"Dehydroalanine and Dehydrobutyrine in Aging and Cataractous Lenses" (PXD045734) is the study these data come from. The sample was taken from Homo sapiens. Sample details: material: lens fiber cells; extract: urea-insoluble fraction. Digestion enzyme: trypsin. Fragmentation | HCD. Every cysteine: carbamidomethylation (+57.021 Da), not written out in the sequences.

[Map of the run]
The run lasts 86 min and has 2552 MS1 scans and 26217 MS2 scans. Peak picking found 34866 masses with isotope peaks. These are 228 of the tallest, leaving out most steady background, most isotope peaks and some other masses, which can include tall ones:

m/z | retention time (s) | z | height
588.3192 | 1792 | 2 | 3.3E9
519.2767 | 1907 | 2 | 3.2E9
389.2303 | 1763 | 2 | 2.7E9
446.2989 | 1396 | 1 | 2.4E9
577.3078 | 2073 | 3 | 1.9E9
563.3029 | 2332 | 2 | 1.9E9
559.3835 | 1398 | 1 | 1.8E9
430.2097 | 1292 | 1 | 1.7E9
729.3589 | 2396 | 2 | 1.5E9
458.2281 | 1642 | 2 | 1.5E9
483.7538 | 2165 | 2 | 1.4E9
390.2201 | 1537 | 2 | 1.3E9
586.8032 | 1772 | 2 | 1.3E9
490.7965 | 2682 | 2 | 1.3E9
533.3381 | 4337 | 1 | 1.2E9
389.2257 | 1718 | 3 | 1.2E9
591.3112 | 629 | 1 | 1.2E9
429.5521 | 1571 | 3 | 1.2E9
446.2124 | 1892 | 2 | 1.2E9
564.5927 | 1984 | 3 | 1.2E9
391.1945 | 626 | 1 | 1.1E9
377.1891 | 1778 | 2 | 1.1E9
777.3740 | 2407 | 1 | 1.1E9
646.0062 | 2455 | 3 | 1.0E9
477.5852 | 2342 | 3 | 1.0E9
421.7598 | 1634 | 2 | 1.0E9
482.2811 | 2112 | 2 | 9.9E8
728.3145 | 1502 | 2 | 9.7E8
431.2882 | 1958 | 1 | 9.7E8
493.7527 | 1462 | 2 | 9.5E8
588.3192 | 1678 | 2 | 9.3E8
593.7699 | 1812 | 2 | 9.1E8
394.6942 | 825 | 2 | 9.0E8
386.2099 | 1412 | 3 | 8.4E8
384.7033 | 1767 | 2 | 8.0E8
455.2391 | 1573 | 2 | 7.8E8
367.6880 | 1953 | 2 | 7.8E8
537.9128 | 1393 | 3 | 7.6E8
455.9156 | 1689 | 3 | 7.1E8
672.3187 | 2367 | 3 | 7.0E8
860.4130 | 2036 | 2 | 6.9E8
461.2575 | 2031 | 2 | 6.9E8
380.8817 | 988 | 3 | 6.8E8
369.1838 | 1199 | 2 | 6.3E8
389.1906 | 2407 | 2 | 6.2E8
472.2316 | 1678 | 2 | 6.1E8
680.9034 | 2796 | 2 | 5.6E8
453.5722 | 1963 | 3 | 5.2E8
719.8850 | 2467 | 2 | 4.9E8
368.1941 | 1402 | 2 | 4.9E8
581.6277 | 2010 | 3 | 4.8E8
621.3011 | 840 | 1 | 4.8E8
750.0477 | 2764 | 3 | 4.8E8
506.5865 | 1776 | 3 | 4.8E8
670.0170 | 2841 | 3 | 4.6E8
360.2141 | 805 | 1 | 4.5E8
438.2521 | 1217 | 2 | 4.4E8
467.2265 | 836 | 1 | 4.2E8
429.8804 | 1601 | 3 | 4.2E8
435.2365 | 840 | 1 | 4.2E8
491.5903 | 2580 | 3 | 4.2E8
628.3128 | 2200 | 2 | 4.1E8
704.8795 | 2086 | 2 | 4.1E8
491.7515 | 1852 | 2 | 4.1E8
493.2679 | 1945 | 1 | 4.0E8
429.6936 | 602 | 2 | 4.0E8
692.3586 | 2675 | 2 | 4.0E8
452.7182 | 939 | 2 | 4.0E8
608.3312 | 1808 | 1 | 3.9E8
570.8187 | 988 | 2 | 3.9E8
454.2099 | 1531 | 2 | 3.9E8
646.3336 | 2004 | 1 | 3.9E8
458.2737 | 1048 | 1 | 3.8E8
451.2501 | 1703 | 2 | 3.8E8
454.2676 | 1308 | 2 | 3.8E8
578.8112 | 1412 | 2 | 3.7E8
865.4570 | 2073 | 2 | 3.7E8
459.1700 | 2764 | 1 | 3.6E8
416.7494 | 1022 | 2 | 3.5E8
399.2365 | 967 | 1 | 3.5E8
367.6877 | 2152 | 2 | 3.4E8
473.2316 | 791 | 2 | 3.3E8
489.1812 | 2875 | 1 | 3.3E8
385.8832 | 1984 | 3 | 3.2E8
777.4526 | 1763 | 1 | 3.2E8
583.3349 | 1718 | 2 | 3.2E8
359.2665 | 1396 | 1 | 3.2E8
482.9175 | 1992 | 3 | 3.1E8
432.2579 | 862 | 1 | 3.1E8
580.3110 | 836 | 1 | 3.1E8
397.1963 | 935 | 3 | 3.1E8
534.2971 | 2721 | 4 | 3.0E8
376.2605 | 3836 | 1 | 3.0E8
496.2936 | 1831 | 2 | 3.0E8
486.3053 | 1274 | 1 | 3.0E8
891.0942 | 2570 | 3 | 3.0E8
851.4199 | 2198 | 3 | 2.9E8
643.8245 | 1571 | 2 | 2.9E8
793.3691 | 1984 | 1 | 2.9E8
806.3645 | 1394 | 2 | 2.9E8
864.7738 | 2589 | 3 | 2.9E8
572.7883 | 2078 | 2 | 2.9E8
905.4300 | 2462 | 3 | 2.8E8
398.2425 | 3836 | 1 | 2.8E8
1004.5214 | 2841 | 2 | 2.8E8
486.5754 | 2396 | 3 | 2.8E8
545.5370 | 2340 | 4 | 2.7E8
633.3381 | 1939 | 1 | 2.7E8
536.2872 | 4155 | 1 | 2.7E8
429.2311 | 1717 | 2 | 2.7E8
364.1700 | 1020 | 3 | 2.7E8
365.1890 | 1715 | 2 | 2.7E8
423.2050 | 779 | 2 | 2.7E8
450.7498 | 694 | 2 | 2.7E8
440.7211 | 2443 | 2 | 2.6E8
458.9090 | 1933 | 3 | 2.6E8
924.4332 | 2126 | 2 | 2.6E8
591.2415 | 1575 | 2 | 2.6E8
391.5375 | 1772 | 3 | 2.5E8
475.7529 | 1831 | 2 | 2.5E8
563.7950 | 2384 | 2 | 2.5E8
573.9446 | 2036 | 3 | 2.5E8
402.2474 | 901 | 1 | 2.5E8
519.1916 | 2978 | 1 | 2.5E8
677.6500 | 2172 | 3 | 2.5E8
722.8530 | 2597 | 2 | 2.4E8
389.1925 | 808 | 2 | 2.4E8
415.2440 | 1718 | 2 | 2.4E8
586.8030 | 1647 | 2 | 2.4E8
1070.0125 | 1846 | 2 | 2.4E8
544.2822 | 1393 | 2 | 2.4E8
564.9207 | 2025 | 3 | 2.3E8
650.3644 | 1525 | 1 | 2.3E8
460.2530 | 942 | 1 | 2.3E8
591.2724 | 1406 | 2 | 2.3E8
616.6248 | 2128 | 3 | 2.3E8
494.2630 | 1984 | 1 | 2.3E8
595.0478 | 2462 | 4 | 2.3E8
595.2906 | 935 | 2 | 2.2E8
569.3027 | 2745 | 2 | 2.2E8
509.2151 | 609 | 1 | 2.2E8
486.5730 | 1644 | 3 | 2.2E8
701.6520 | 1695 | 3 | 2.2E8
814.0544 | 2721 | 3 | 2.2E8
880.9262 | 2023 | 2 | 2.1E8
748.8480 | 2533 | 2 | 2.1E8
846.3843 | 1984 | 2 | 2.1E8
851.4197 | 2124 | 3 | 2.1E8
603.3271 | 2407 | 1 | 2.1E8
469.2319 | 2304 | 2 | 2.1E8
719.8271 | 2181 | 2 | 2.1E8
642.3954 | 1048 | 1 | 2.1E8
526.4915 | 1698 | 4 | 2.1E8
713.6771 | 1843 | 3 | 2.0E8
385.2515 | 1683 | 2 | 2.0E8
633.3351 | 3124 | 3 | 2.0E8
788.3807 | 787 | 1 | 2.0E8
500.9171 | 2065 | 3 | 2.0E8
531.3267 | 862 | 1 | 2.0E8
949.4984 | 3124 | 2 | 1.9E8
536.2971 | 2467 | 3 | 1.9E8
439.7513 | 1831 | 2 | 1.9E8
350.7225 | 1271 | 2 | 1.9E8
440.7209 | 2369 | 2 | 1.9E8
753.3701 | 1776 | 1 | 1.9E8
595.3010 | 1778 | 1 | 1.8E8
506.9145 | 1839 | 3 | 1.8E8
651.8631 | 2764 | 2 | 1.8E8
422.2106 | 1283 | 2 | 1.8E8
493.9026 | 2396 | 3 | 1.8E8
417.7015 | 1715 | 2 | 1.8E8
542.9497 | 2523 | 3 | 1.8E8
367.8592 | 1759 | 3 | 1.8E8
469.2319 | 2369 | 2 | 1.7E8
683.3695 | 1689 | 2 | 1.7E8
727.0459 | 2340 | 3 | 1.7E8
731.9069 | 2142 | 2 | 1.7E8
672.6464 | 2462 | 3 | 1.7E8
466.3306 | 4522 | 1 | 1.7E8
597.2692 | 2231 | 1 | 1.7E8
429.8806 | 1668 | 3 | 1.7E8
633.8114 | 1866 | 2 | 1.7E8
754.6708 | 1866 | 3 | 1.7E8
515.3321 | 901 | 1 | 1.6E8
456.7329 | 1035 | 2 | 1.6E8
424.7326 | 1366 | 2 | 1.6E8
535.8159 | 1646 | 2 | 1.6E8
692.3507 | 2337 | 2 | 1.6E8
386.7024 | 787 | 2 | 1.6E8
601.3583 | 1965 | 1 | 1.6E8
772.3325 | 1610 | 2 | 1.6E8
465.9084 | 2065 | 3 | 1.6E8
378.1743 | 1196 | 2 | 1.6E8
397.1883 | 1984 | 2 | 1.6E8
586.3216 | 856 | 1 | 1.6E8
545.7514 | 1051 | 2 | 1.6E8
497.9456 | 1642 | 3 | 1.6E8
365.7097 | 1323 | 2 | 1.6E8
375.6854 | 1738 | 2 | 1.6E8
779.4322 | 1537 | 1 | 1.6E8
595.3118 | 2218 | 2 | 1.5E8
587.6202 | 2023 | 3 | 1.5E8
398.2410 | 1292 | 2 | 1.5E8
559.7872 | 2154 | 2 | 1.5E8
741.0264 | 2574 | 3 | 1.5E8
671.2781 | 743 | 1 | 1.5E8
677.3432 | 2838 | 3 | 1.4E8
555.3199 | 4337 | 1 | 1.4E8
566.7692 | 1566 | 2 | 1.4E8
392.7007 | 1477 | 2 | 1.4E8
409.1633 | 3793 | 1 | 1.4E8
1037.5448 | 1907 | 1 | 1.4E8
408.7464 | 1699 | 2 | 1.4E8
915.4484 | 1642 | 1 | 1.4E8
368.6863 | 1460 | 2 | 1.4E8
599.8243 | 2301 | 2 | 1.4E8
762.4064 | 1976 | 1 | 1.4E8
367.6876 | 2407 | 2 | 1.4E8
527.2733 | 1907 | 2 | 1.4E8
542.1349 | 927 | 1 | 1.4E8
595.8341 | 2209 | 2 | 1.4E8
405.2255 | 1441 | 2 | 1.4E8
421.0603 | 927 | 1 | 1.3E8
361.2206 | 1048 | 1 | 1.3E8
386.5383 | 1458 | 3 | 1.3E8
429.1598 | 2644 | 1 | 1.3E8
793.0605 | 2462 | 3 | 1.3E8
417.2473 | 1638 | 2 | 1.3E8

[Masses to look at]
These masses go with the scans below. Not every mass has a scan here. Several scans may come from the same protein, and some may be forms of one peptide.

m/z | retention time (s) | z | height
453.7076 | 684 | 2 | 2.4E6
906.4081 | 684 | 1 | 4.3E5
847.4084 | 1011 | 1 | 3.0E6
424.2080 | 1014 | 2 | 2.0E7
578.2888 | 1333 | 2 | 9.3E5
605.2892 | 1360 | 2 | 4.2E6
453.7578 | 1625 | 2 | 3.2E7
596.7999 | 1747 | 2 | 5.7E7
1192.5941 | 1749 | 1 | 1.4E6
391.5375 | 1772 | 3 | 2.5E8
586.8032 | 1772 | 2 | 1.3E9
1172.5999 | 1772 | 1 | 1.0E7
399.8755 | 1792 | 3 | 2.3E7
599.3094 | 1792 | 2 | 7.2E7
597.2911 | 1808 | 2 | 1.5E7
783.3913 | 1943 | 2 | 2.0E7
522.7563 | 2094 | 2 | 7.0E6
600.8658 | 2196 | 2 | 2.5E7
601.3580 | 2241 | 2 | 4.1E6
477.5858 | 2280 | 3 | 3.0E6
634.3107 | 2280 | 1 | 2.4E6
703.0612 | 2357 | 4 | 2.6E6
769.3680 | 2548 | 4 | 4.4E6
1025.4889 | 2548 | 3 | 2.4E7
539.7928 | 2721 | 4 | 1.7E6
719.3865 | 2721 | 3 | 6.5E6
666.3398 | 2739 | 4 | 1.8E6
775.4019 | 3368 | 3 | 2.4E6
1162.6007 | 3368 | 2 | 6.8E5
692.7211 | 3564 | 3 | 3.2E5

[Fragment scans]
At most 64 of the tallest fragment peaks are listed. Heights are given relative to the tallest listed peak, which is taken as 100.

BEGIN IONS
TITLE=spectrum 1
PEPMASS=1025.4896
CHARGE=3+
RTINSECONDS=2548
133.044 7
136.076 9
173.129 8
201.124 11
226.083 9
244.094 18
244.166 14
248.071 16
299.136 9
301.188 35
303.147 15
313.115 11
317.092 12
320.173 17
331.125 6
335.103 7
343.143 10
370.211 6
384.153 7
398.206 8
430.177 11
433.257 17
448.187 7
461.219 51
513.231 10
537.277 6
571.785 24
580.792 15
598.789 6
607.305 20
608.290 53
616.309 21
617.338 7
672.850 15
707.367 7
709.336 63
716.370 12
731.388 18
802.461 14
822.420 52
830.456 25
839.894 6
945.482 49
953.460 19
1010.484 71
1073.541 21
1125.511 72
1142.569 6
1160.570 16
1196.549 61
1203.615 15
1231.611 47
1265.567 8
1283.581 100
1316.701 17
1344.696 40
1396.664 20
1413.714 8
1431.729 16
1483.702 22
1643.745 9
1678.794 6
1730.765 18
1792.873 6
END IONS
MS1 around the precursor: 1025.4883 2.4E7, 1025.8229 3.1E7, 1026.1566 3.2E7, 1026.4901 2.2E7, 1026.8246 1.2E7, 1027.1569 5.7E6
Top candidate: YRLPSNVDQSALSCSLSADGMLTFCGPK, 0.99
Protein: Alpha-crystallin A chain (CRYAA, P02489)
Peaks accounted for:
y2	244.166
y3	301.188
y4	461.219
y5	608.290
y6	709.336
y7	822.420
y8	953.460
y9	1010.484
y10	1125.511
y11	1196.549
y12	1283.581
y13	1396.664
y14	1483.702
y16	1730.765
b2	320.173
b3	433.257
b5	617.338
b6	731.388
b7	830.456
b8	945.482
b9	1073.541
b9 2+	537.277
b10	1160.570
b10 2+	580.792
b11	1231.611
b11 2+	616.309
b12	1344.696
b12 2+	672.850
b13	1431.729
b13 2+	716.370
b15	1678.794
b15 2+	839.894
y12-H2O	1265.567
b2-NH3	303.147
b10-H2O	1142.569
b10-H2O 2+	571.785
b11-H2O 2+	607.305
b13-H2O	1413.714
b13-H2O 2+	707.367
a7	802.461
a11	1203.615
a12	1316.701
int(LS-CO)	173.129
int(LS)	201.124
int(DQ)	244.094
int(SC)	248.071
int(PSN)	299.136
int(DQS-H2O)	313.115
int(SCS-H2O)	317.092
int(DQS)	331.125
int(SCS)	335.103
int(PSNV)	398.206
int(LSCS)	448.187
int(PSNVD)	513.231
C(cam) immonium	133.044
Y immonium	136.076

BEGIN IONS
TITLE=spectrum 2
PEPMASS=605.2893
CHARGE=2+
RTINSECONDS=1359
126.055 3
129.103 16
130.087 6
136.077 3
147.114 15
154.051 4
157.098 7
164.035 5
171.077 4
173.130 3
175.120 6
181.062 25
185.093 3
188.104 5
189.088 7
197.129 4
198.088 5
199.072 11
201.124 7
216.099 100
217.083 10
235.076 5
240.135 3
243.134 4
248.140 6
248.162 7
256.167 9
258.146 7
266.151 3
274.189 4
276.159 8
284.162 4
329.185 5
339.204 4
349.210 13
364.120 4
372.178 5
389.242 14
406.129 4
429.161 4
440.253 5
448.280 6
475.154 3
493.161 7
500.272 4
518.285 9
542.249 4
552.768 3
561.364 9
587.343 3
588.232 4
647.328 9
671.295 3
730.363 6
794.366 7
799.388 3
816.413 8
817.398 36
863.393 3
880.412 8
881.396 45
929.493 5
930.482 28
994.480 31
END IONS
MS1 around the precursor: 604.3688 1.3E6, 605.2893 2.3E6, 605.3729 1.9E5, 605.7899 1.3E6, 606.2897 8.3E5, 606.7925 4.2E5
Top candidate: SQISM(ox)EQ(deam)LEK, 0.99
Protein: Carbonic anhydrase 14 (CA14, Q9ULX7)
Peaks accounted for:
y1	147.114
y2	276.159
y3	389.242
y4	518.285
y5	647.328
y6	794.366
y7	881.396
y8	994.480
b2	216.099
b3	329.185
y1-H2O	129.103
y1-NH3	130.087
y2-H2O	258.146
y4-H2O	500.272
y6-CH4SO	730.363
y7-CH4SO	817.398
y7-H2O	863.393
y8-CH4SO	930.482
y9-H2O 2+	552.768
b2-H2O	198.088
b2-NH3	199.072
a2	188.104
int(IS-CO)	173.130
int(IS)	201.124
int(SM(ox))	235.076
int(Q(deam)L)	243.134
int(SM(ox)E)	364.120
int(EQ(deam)L)	372.178
int(M(ox)EQ(deam))	406.129
int(SM(ox)EQ(deam))	493.161

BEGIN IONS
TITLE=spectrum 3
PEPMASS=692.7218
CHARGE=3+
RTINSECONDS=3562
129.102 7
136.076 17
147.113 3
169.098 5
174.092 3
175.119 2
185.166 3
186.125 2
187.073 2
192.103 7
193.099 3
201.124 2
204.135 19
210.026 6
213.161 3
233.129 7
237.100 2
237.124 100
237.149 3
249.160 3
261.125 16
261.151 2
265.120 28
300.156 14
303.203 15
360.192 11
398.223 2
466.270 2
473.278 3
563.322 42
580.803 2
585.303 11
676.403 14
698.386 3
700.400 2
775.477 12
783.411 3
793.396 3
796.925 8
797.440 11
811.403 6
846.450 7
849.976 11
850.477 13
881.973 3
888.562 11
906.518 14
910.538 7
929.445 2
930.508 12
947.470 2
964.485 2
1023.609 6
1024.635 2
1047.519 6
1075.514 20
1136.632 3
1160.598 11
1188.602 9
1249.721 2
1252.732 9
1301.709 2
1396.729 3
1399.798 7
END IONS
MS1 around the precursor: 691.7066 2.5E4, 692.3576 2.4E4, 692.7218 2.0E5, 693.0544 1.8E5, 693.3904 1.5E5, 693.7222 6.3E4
Top candidate: unassigned

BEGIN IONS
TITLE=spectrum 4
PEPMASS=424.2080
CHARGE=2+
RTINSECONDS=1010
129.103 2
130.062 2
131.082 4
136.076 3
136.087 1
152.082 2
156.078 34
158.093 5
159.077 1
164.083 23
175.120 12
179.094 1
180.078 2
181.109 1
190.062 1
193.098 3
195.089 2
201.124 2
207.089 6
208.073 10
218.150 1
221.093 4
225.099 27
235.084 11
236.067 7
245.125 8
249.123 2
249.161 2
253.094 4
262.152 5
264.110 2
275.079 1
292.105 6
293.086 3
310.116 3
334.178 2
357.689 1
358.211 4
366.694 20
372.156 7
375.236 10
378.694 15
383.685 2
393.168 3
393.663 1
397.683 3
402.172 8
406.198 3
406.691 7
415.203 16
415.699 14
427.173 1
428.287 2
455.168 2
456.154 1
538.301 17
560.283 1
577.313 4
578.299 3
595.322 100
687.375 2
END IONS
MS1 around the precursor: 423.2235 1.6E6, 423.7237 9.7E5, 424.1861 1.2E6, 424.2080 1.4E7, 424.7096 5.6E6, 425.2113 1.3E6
Top candidate: DHGYISR, 0.99
Protein: Alpha-crystallin A chain (CRYAA, P02489)
Peaks accounted for:
y1	175.120
y2	262.152
y3	375.236
y4	538.301
y5	595.322
y6 2+	366.694
b2	253.094
b3	310.116
y1-NH3	158.093
y2-NH3	245.125
y3-NH3	358.211
y5-H2O	577.313
y5-NH3	578.299
y6-H2O 2+	357.689
b2-H2O	235.084
b3-H2O	292.105
b4-H2O	455.168
a2	225.099
p-H2O 2+	415.203
p-NH3 2+	415.699
int(GY-CO)	193.098
int(HG)	195.089
int(IS)	201.124
int(GY)	221.093
int(GYI)	334.178
Y immonium	136.076

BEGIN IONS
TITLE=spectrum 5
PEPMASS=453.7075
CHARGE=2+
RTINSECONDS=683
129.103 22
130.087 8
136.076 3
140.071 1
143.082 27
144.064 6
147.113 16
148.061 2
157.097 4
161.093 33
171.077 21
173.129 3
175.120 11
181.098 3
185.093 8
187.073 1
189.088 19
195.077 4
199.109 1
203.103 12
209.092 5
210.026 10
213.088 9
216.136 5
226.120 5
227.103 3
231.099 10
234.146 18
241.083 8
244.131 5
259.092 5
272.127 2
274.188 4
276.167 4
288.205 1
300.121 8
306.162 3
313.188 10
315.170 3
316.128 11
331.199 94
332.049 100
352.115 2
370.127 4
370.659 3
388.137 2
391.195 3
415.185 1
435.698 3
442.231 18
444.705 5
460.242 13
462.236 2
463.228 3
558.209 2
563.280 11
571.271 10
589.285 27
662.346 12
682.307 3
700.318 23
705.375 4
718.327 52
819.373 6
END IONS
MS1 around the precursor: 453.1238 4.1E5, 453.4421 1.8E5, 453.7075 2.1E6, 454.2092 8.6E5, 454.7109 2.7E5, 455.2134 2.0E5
Top candidate: STEEEPSK, 0.99
Protein: Carbonic anhydrase 14 (CA14, Q9ULX7)
Peaks accounted for:
y1	147.113
y2	234.146
y3	331.199
y4	460.242
y5	589.285
y6	718.327
y7	819.373
b2	189.088
y1-H2O	129.103
y1-NH3	130.087
y2-H2O	216.136
y3-H2O	313.188
y4-H2O	442.231
y5-H2O	571.271
y6-H2O	700.318
b2-H2O	171.077
b3-H2O	300.121
b5-H2O	558.209
a2	161.093
p-H2O 2+	444.705
int(PS-CO)	157.097
int(PS)	185.093
int(EP-CO)	199.109
int(TE-CO)	203.103
int(EP-H2O)	209.092
int(TE-H2O)	213.088
int(EP)	227.103
int(TE)	231.099
int(EE-H2O)	241.083
int(EE)	259.092
int(EEE-H2O)	370.127
int(EEE)	388.137

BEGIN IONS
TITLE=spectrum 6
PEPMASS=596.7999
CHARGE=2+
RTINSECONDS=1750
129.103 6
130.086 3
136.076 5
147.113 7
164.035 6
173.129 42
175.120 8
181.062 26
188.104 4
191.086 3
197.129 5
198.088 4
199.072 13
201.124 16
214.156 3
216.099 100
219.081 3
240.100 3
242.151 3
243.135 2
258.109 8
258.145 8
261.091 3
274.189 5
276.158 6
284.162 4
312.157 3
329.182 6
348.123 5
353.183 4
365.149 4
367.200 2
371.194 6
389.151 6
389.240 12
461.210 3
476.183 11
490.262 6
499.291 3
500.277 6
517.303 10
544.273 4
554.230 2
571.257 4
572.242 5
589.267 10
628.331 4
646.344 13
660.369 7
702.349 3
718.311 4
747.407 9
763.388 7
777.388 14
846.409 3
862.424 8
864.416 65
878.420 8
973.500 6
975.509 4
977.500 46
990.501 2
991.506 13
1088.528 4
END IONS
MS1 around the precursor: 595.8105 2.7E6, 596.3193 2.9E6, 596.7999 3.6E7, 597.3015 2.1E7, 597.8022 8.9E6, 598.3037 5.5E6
Compared with scan 2, this peptide measures about 16.98 Da lighter. Shared peaks include that scan's b2, b3, y1, y2 and y3. Shifted by that mass: scan 2's y6 to 777.388, y7 to 864.416, y8 to 977.500.
Top candidate: SQISMEQLEK, 0.99
Protein: Carbonic anhydrase 14 (CA14, Q9ULX7)
Peaks accounted for:
y1	147.113
y2	276.158
y3	389.240
y4	517.303
y5	646.344
y6	777.388
y7	864.416
y8	977.500
b2	216.099
b3	329.182
y1-H2O	129.103
y1-NH3	130.086
y2-H2O	258.145
y4-H2O	499.291
y4-NH3	500.277
y5-H2O	628.331
y7-H2O	846.409
y9-NH3	1088.528
y9-H2O 2+	544.273
b2-H2O	198.088
b2-NH3	199.072
b3-NH3	312.157
a2	188.104
int(IS-CO)	173.129
int(SM-CO)	191.086
int(IS)	201.124
int(QI-CO)	214.156
int(SM)	219.081
int(EQ-H2O)	240.100
int(QI)	242.151
int(LE)	243.135
int(EQ)	258.109
int(ME)	261.091
int(SME)	348.123
int(EQL-H2O)	353.183
int(EQL)	371.194
int(MEQ)	389.151
int(ISME)	461.210
int(SMEQ)	476.183

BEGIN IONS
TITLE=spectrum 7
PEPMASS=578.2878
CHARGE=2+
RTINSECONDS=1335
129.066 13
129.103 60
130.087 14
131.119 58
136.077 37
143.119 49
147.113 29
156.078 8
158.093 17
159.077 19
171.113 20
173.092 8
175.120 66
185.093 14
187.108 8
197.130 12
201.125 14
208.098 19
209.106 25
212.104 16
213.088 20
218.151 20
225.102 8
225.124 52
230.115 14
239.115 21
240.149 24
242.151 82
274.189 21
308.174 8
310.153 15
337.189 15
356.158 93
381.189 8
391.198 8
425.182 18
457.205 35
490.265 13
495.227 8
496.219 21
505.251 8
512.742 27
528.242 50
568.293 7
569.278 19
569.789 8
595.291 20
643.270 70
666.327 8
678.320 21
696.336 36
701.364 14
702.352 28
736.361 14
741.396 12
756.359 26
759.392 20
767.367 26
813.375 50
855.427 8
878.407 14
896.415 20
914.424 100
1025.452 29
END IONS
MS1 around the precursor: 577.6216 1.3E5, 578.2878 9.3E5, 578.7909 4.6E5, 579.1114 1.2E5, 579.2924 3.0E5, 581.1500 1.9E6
Top candidate: IQTGLDATHAE, 0.99
Protein: Alpha-crystallin A chain (CRYAA, P02489)
Peaks accounted for:
y3	356.158
y4	457.205
y5	528.242
y6	643.270
y7	756.359
y8	813.375
y9	914.424
b2	242.151
y9-H2O	896.415
y10-NH3	1025.452
y10-H2O 2+	512.742
b2-NH3	225.124
p-H2O 2+	569.278
int(ATH)	310.153
int(ATHA)	381.189
int(DATH)	425.182

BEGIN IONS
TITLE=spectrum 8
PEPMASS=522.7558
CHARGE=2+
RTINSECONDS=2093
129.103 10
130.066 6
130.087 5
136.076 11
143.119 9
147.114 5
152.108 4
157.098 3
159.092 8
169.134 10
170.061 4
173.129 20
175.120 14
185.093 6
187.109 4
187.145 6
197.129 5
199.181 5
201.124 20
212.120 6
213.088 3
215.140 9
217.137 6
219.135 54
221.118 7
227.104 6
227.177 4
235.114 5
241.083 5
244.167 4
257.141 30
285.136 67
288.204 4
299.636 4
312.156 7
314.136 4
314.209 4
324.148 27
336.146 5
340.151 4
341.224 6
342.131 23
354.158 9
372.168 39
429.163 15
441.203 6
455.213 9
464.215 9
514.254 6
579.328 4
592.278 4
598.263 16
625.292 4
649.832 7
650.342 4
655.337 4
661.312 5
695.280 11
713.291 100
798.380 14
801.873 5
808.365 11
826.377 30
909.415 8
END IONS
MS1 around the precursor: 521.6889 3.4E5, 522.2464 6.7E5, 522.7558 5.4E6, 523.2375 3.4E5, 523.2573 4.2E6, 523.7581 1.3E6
Top candidate: HFSPEDLTV, 0.99
Protein: Alpha-crystallin A chain (CRYAA, P02489)
Peaks accounted for:
y2	219.135
b2	285.136
b3	372.168
b4 2+	235.114
b5	598.263
b5 2+	299.636
b6	713.291
b7	826.377
b8 2+	464.215
y2-H2O	201.124
y3-H2O	314.209
y6-H2O	655.337
b3-H2O	354.158
b6-H2O	695.280
b7-H2O	808.365
b8-H2O	909.415
b8-H2O 2+	455.213
a2	257.141
a7	798.380
int(SP-CO)	157.098
int(SP)	185.093
int(LT-CO)	187.145
int(LT-H2O)	197.129
int(LT)	215.140
int(PE)	227.104
int(SPE)	314.136
int(PED)	342.131
int(SPED)	429.163

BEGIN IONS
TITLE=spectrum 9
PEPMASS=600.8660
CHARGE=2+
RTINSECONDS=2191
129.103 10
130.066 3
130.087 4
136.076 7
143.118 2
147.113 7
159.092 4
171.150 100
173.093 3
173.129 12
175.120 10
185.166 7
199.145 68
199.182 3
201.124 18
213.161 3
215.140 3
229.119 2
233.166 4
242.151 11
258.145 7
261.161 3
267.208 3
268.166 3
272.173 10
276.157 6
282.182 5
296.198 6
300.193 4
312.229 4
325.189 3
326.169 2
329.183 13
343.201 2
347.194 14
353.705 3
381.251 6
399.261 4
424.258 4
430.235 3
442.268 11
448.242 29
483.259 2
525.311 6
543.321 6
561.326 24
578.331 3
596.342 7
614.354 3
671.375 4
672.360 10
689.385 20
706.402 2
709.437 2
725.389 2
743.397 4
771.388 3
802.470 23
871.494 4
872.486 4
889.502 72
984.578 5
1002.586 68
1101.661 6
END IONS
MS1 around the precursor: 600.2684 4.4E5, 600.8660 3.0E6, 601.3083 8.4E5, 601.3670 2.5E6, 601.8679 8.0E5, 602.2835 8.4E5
Top candidate: VVISLQLTAEK, 0.99
Protein: Peroxiredoxin-6 (PRDX6, P30041)
Peaks accounted for:
y1	147.113
y2	276.157
y3	347.194
y4	448.242
y5	561.326
y6	689.385
y7	802.470
y8	889.502
y9	1002.586
y10	1101.661
b2	199.145
b3	312.229
b4	399.261
y1-H2O	129.103
y1-NH3	130.087
y2-H2O	258.145
y3-H2O	329.183
y4-H2O	430.235
y5-H2O	543.321
y6-H2O	671.375
y6-NH3	672.360
y8-H2O	871.494
y9-H2O	984.578
b4-H2O	381.251
a2	171.150
int(TA)	173.093
int(IS-CO)	173.129
int(VI-CO)	185.166
int(IS)	201.124
int(VI)	213.161
int(LT)	215.140
int(LQ)	242.151
int(VIS-H2O)	282.182
int(VIS)	300.193
int(QLT-H2O)	325.189
int(QLT)	343.201
int(ISLQ)	442.268

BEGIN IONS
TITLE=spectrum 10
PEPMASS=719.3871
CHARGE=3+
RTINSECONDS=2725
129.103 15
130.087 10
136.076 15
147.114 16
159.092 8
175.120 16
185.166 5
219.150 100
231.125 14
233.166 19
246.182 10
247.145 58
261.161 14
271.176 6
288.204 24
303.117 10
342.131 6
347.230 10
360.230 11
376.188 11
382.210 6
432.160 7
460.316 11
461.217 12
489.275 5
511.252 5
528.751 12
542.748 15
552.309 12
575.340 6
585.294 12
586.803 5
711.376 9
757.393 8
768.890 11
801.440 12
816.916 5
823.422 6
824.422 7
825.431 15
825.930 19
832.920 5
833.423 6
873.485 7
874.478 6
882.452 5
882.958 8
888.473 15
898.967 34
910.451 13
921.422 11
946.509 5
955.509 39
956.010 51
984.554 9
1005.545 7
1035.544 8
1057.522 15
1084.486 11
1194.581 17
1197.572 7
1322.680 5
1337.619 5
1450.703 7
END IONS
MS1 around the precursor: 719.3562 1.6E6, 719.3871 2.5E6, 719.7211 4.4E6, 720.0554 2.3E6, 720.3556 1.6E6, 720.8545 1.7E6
Top candidate: FVIFLDVKHFSPEDLTVK and a sodium ion in place of a proton (+21.982 Da), position not fixed by the fragments, 0.90
Protein: Alpha-crystallin A chain (CRYAA, P02489)
Peaks accounted for:
y1	147.114
y2	246.182
y3	347.230
y4	460.316
y5	575.340
y7	823.422
y8	910.451
y9	1057.522
y10	1194.581
y11	1322.680
y12 2+	711.376
y13 2+	768.890
y14 2+	825.431
y15 2+	898.967
y16 2+	955.509
b2	247.145
b3	360.230
y1-H2O	129.103
y1-NH3	130.087
y14-NH3 2+	816.916
y16-H2O 2+	946.509
a2	219.150
int(IF-CO)	233.166
int(IF)	261.161
int(FLD)	376.188
int(IFLD)	489.275
y14 2+ M+1	825.930
y16 2+ M+1	956.010

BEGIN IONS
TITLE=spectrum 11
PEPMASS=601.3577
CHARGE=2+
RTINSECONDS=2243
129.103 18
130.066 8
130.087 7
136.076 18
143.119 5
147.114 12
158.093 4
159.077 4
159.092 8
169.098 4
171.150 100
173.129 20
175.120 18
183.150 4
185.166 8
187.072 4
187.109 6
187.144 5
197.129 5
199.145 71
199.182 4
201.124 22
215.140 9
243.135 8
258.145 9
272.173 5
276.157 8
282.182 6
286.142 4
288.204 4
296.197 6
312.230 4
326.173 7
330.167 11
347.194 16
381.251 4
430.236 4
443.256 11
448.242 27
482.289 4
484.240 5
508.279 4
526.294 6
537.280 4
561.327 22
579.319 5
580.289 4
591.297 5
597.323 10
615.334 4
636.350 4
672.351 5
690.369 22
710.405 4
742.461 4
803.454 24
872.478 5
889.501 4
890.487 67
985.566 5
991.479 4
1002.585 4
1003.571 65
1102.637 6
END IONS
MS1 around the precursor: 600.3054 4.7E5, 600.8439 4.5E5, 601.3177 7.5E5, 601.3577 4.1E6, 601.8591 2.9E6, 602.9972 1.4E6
Compared with scan 9, this peptide measures about 0.98 Da heavier. The peaks in common include that scan's b2, b3, y1, y2, y3, y4 and y5. Moved by the same mass: scan 9's y6 to 690.369, y7 to 803.454, y8 to 890.487, y9 to 1003.571, y10 to 1102.637.
Top candidate: VVISLQ(deam)LTAEK, 0.99
Protein: Peroxiredoxin-6 (PRDX6, P30041)
Peaks accounted for:
y1	147.114
y2	276.157
y3	347.194
y4	448.242
y5	561.327
y6	690.369
y7	803.454
y8	890.487
y9	1003.571
y10	1102.637
b2	199.145
b3	312.230
y1-H2O	129.103
y1-NH3	130.087
y2-H2O	258.145
y3-NH3	330.167
y4-H2O	430.236
y8-H2O	872.478
y9-H2O	985.566
b4-H2O	381.251
a2	171.150
int(IS-CO)	173.129
int(LT-CO)	187.144
int(LT-H2O)	197.129
int(IS)	201.124
int(LT)	215.140
int(LQ(deam))	243.135

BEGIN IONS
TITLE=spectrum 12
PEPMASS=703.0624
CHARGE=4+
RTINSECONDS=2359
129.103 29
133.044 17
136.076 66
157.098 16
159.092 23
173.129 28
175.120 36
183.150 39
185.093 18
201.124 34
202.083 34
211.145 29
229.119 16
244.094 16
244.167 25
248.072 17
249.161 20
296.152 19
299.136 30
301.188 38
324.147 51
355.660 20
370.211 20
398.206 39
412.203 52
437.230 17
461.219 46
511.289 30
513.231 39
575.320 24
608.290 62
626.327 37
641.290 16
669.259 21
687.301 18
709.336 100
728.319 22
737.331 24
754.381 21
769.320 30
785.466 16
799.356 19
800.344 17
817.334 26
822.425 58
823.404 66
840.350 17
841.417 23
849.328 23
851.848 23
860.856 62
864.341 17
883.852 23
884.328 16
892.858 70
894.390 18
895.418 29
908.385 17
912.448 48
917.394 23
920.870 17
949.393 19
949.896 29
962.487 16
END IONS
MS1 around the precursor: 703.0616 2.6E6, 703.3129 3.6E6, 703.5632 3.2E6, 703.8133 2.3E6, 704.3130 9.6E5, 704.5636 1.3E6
Compared with scan 1, this peptide measures about 265.23 Da lighter. Shared peaks include that scan's y2, y3, y4, y5, y6 and y7.
Top candidate: LPSNVDQSALSCSLSADGM(ox)LTFCGPK and a calcium ion in place of two protons (+37.947 Da), position not fixed by the fragments, 0.90
Protein: Alpha-crystallin A chain (CRYAA, P02489)
Peaks accounted for:
y2	244.167
y3	301.188
y4	461.219
y5	608.290
y6	709.336
y7	822.425
y12 2+	669.259
y14 2+	769.320
y15 2+	849.328
y16 2+	892.858
y17 2+	949.393
b2	211.145
b5	511.289
b7	754.381
b8	841.417
b9	912.448
y1-H2O	129.103
y9-CH4SO	962.487
y15-CH4SO 2+	817.334
y16-CH4SO 2+	860.856
y16-H2O 2+	883.852
y16-NH3 2+	884.328
y17-CH4SO 2+	917.394
b8-H2O	823.404
b9-NH3	895.418
a2	183.150
int(PS-CO)	157.098
int(LS-CO)	173.129
int(PS)	185.093
int(LS)	201.124
int(SN)	202.083
int(DQ)	244.094
int(SC)	248.072
int(PSN)	299.136
int(PSNV)	398.206
int(PSNVD)	513.231
int(PSNVDQ)	641.290
C(cam) immonium	133.044
y17 2+ M+1	949.896

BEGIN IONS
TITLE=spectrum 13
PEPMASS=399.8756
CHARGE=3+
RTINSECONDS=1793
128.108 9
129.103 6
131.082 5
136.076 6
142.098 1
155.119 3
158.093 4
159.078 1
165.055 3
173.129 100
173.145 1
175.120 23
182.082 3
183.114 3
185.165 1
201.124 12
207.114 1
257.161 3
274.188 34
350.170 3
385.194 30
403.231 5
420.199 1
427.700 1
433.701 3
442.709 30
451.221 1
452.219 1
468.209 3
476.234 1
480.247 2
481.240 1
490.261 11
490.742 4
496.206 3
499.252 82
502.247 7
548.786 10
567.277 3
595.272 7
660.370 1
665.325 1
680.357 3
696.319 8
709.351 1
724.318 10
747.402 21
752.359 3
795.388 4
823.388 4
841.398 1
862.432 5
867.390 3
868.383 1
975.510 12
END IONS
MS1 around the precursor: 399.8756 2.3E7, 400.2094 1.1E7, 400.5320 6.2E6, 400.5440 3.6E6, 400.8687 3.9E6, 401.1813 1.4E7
Top candidate: TVLDSGISEVR with a sodium ion in place of a proton (+21.982 Da); the site is not settled, 0.90
Protein: Alpha-crystallin A chain (CRYAA, P02489)
Peaks accounted for:
y1	175.120
y2	274.188
y3	403.231
y4	490.261
y6	660.370
y7	747.402
y8 2+	442.709
y9 2+	499.252
y10 2+	548.786
b2	201.124
b4	451.221
b6	595.272
b8	795.388
y1-NH3	158.093
y2-NH3	257.161
y8-NH3	867.390
y8-H2O 2+	433.701
y9-NH3 2+	490.742
b2-H2O	183.114
a2	173.129
a6	567.277
int(VLD(na))	350.170

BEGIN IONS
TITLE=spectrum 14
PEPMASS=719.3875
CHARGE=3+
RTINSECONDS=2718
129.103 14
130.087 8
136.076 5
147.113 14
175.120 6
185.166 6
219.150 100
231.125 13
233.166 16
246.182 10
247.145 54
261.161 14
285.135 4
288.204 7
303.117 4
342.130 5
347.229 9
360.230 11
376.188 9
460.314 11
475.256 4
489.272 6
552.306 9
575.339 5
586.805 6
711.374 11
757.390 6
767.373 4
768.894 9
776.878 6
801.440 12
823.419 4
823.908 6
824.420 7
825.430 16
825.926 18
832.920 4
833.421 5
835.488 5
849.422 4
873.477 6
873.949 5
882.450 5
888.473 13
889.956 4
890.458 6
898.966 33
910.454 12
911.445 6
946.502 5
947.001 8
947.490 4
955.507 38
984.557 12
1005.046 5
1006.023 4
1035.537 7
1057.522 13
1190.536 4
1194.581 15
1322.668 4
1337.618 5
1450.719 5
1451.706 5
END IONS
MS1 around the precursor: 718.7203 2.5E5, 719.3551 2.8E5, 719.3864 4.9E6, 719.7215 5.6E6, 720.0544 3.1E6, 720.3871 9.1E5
Same precursor as scan 10 and at about the same time. The peaks in common include scan 10's y9, y10, y11, y12 2+, y13 2+, y14 2+, y15 2+ and y16 2+.
Top candidate: FVIFLDVKHFSPEDLTVK + a sodium ion in place of a proton (+21.982 Da) (site open), 0.90
Protein: Alpha-crystallin A chain (CRYAA, P02489)
Peaks accounted for:
y1	147.113
y2	246.182
y3	347.229
y4	460.314
y5	575.339
y7	823.419
y8	910.454
y9	1057.522
y10	1194.581
y11	1322.668
y12 2+	711.374
y13 2+	768.894
y14 2+	825.430
y15 2+	898.966
y16 2+	955.507
y17 2+	1005.046
b2	247.145
b3	360.230
y1-H2O	129.103
y1-NH3	130.087
y15-H2O 2+	889.956
y15-NH3 2+	890.458
y16-H2O 2+	946.502
y16-NH3 2+	947.001
a2	219.150
int(IF-CO)	233.166
int(IF)	261.161
int(HF)	285.135
int(FLD)	376.188
int(FLDV)	475.256
int(IFLD)	489.272
y14 2+ M+1	825.926

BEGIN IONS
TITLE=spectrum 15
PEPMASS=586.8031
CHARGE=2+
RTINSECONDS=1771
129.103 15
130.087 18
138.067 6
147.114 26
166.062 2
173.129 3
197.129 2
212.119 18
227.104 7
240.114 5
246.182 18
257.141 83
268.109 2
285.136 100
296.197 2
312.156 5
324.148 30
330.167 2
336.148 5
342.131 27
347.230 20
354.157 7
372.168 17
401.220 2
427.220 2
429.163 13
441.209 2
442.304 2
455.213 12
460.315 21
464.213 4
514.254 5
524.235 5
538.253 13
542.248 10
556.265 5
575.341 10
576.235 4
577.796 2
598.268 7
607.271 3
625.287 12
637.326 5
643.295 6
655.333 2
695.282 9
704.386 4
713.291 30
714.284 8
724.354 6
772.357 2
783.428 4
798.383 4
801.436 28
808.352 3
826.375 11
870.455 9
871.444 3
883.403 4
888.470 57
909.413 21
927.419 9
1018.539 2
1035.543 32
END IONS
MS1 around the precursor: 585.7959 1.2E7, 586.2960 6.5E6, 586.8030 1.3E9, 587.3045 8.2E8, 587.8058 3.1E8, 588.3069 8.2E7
Relative to scan 8, this peptide measures about 128.09 Da heavier. The peaks in common include that scan's b2, b3, b5, b6, b7 and b8 2+. Shifted by that mass: scan 8's y2 to 347.230 (y3 here).
Top candidate: HFSPEDLTVK, 0.99
Protein: Alpha-crystallin A chain (CRYAA, P02489)
Peaks accounted for:
y1	147.114
y2	246.182
y3	347.230
y4	460.315
y5	575.341
y6	704.386
y7	801.436
y7 2+	401.220
y8	888.470
y9	1035.543
b2	285.136
b3	372.168
b5	598.268
b6	713.291
b7	826.375
b8	927.419
b8 2+	464.213
y1-H2O	129.103
y1-NH3	130.087
y4-H2O	442.304
y7-H2O	783.428
y8-H2O	870.455
y8-NH3	871.444
b3-H2O	354.157
b6-H2O	695.282
b8-H2O	909.413
b8-H2O 2+	455.213
a2	257.141
a7	798.383
p-H2O 2+	577.796
int(PE)	227.104
int(DLT-H2O)	312.156
int(DLT)	330.167
int(PED)	342.131
int(SPED)	429.163
int(PEDLT)	556.265
int(PEDLTV)	655.333

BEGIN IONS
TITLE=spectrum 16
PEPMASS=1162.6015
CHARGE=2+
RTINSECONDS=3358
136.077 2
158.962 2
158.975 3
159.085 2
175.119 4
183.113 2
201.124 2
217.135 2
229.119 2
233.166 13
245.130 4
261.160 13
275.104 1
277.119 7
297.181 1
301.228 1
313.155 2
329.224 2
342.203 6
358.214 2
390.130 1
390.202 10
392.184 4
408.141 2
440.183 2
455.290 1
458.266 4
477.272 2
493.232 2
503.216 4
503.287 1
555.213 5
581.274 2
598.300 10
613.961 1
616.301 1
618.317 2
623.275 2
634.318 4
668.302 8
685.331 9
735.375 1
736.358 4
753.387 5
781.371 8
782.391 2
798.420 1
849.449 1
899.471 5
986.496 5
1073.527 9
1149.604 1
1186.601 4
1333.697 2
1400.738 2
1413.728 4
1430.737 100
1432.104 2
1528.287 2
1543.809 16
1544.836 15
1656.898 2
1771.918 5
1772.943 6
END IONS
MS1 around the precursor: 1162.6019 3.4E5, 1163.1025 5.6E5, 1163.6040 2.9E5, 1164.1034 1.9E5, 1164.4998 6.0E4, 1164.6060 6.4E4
Top candidate: LFEYDLLPFLSSTISPYYR, 0.99
Protein: Alpha-crystallin A chain (CRYAA, P02489)
Peaks accounted for:
y1	175.119
y4	598.300
y5	685.331
y6	798.420
y7	899.471
y8	986.496
y9	1073.527
y10	1186.601
y11	1333.697
y12	1430.737
y13	1543.809
y14	1656.898
y15	1771.918
b2	261.160
b3	390.202
b5	668.302
b6	781.371
y4-NH3	581.274
y12-NH3	1413.728
a2	233.166
a6	753.387
int(LS-H2O)	183.113
int(LS)	201.124
int(PF-CO)	217.135
int(DL)	229.119
int(PF)	245.130
int(FE)	277.119
int(DLL)	342.203
int(LPF)	358.214
int(EYD-H2O)	390.130
int(YDL)	392.184
int(EYD)	408.141
int(FEY)	440.183
int(FEYD)	555.213
Y immonium	136.077

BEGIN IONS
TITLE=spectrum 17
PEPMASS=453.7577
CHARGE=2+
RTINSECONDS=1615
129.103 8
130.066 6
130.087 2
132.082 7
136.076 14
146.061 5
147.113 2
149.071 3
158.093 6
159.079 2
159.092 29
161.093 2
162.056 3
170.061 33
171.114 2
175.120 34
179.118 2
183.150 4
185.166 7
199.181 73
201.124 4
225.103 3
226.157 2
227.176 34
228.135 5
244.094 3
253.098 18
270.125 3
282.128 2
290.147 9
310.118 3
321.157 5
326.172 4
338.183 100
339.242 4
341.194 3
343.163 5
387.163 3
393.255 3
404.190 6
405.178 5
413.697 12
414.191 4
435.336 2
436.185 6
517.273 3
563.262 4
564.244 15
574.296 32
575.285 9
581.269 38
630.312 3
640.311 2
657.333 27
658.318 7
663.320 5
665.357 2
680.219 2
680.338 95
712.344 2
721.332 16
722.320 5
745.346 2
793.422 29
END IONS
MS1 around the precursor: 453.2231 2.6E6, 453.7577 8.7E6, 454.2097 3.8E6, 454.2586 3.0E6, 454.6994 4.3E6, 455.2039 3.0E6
Top candidate: LLVQN(deam)YR, 0.98
Protein: Carbonic anhydrase 14 (CA14, Q9ULX7)
Peaks accounted for:
y1	175.120
y2	338.183
y4	581.269
y5	680.338
y6	793.422
b2	227.176
y1-NH3	158.093
y2-NH3	321.157
y3-NH3	436.185
y4-H2O	563.262
y4-NH3	564.244
a2	199.181
int(VQ)	228.135
int(QN(deam))	244.094
int(VQN(deam))	343.163
Y immonium	136.076

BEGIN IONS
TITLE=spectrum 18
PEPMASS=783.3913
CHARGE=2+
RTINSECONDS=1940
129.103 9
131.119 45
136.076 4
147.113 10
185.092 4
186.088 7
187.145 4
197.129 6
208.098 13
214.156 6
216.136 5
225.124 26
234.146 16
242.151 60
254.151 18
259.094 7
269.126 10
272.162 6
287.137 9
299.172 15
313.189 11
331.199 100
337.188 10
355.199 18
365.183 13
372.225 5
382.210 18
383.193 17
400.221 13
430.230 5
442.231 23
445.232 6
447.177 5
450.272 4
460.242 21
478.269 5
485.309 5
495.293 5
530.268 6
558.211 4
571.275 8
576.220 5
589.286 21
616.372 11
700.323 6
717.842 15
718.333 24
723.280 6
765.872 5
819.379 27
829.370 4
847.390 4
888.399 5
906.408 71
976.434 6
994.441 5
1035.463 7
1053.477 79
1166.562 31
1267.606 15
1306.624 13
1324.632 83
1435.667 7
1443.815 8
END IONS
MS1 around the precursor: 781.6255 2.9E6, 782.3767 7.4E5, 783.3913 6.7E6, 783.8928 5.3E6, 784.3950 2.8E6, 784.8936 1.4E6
Compared with scan 5, the neutral mass is about 659.37 Da heavier. The peaks in common include that scan's y1, y2, y3, y4, y5, y6 and y7.
Top candidate: LQGTLFSTEEEPSK, 0.99
Protein: Carbonic anhydrase 14 (CA14, Q9ULX7)
Peaks accounted for:
y1	147.113
y2	234.146
y3	331.199
y4	460.242
y5	589.286
y6	718.333
y7	819.379
y8	906.408
y9	1053.477
y10	1166.562
y11	1267.606
y12	1324.632
b2	242.151
b3	299.172
b4	400.221
y1-H2O	129.103
y2-H2O	216.136
y3-H2O	313.189
y4-H2O	442.231
y5-H2O	571.275
y6-H2O	700.323
y8-H2O	888.399
y9-H2O	1035.463
y12-H2O	1306.624
y13-NH3	1435.667
y13-H2O 2+	717.842
b2-NH3	225.124
b4-H2O	382.210
b4-NH3	383.193
b5-H2O	495.293
a2	214.156
a4	372.225
int(PS)	185.092
int(QG)	186.088
int(GTL-H2O)	254.151
int(EE)	259.094
int(QGT-H2O)	269.126
int(GTL)	272.162
int(QGT)	287.137
int(STEE)	447.177

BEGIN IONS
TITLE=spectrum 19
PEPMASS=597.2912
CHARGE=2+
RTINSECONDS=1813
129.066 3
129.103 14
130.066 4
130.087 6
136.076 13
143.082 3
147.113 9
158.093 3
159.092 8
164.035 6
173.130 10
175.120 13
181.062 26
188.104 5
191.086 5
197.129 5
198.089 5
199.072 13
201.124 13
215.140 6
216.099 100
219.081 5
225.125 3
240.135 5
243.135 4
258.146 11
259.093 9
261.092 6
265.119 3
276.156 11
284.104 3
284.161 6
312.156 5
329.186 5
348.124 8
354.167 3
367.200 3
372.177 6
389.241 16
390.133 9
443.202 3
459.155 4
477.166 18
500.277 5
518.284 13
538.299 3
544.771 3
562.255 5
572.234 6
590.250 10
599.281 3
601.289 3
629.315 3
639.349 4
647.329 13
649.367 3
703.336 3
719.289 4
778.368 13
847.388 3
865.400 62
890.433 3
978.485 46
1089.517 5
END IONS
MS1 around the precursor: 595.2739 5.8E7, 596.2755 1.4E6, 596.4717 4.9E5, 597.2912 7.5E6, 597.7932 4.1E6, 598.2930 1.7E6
Compared with scan 6, this peptide measures about 0.98 Da heavier. Recurring here: that scan's b2, b3, y1, y2 and y3. Moved by the same mass: that scan's y4 to 518.284, y5 to 647.329, y6 to 778.368, y7 to 865.400, y8 to 978.485.
Top candidate: SQISMEQ(deam)LEK, 0.99
Protein: Carbonic anhydrase 14 (CA14, Q9ULX7)
Peaks accounted for:
y1	147.113
y2	276.156
y3	389.241
y4	518.284
y5	647.329
y6	778.368
y7	865.400
y8	978.485
b2	216.099
b3	329.186
y1-H2O	129.103
y1-NH3	130.087
y2-H2O	258.146
y4-H2O	500.277
y5-H2O	629.315
y7-H2O	847.388
y9-NH3	1089.517
y9-H2O 2+	544.771
b2-H2O	198.089
b2-NH3	199.072
b3-NH3	312.156
a2	188.104
int(IS-CO)	173.130
int(SM-CO)	191.086
int(IS)	201.124
int(Q(deam)L-CO)	215.140
int(SM)	219.081
int(Q(deam)L)	243.135
int(EQ(deam))	259.093
int(ME)	261.092
int(SME)	348.124
int(EQ(deam)L-H2O)	354.167
int(EQ(deam)L)	372.177
int(MEQ(deam))	390.133
int(SMEQ(deam))	477.166

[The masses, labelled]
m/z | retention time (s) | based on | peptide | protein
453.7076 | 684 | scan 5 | STEEEPSK | CA14
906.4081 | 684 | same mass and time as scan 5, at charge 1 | STEEEPSK | CA14
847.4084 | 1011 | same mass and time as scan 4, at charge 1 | DHGYISR | CRYAA
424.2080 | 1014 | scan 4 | DHGYISR | CRYAA
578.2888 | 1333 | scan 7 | IQTGLDATHAE | CRYAA
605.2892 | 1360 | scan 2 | SQISM(ox)EQ(deam)LEK | CA14
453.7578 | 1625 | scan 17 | LLVQN(deam)YR | CA14
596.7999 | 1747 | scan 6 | SQISMEQLEK | CA14
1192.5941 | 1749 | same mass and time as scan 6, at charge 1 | SQISMEQLEK | CA14
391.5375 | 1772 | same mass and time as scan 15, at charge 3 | HFSPEDLTVK | CRYAA
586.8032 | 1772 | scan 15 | HFSPEDLTVK | CRYAA
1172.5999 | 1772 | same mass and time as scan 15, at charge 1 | HFSPEDLTVK | CRYAA
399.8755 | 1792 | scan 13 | TVLDSGISEVR plus a sodium ion in place of a proton (+21.982 Da), site not determined | CRYAA
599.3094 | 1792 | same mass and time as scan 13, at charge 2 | TVLDSGISEVR with a sodium ion in place of a proton (+21.982 Da); the site is not settled | CRYAA
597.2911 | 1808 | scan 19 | SQISMEQ(deam)LEK | CA14
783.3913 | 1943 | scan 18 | LQGTLFSTEEEPSK | CA14
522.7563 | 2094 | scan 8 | HFSPEDLTV | CRYAA
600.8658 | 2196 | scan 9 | VVISLQLTAEK | PRDX6
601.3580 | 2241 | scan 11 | VVISLQ(deam)LTAEK | PRDX6
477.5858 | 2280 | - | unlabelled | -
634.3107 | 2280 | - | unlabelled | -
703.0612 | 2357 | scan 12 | LPSNVDQSALSCSLSADGM(ox)LTFCGPK and a calcium ion in place of two protons (+37.947 Da), position not fixed by the fragments | CRYAA
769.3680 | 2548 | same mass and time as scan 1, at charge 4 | YRLPSNVDQSALSCSLSADGMLTFCGPK | CRYAA
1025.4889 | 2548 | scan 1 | YRLPSNVDQSALSCSLSADGMLTFCGPK | CRYAA
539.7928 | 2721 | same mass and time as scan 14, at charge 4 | FVIFLDVKHFSPEDLTVK with a sodium ion in place of a proton (+21.982 Da); the site is not settled | CRYAA
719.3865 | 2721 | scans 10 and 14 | FVIFLDVKHFSPEDLTVK + a sodium ion in place of a proton (+21.982 Da) (site open) | CRYAA
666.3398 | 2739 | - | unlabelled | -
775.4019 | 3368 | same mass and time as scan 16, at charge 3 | LFEYDLLPFLSSTISPYYR | CRYAA
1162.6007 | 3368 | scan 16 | LFEYDLLPFLSSTISPYYR | CRYAA
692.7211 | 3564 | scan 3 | unlabelled | -

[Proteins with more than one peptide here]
- Scans 1, 4, 7, 8, 10, 12, 13, 14, 15 and 16: 9 peptides of Alpha-crystallin A chain (CRYAA, P02489). These scans cover residues 31-49, 55-65, 71-88, 106-112 and 118-156 of its 173 residues.
- Scans 2, 5, 6, 17, 18 and 19: 4 peptides of Carbonic anhydrase 14 (CA14, Q9ULX7). These scans cover residues 234-264 of its 337 residues.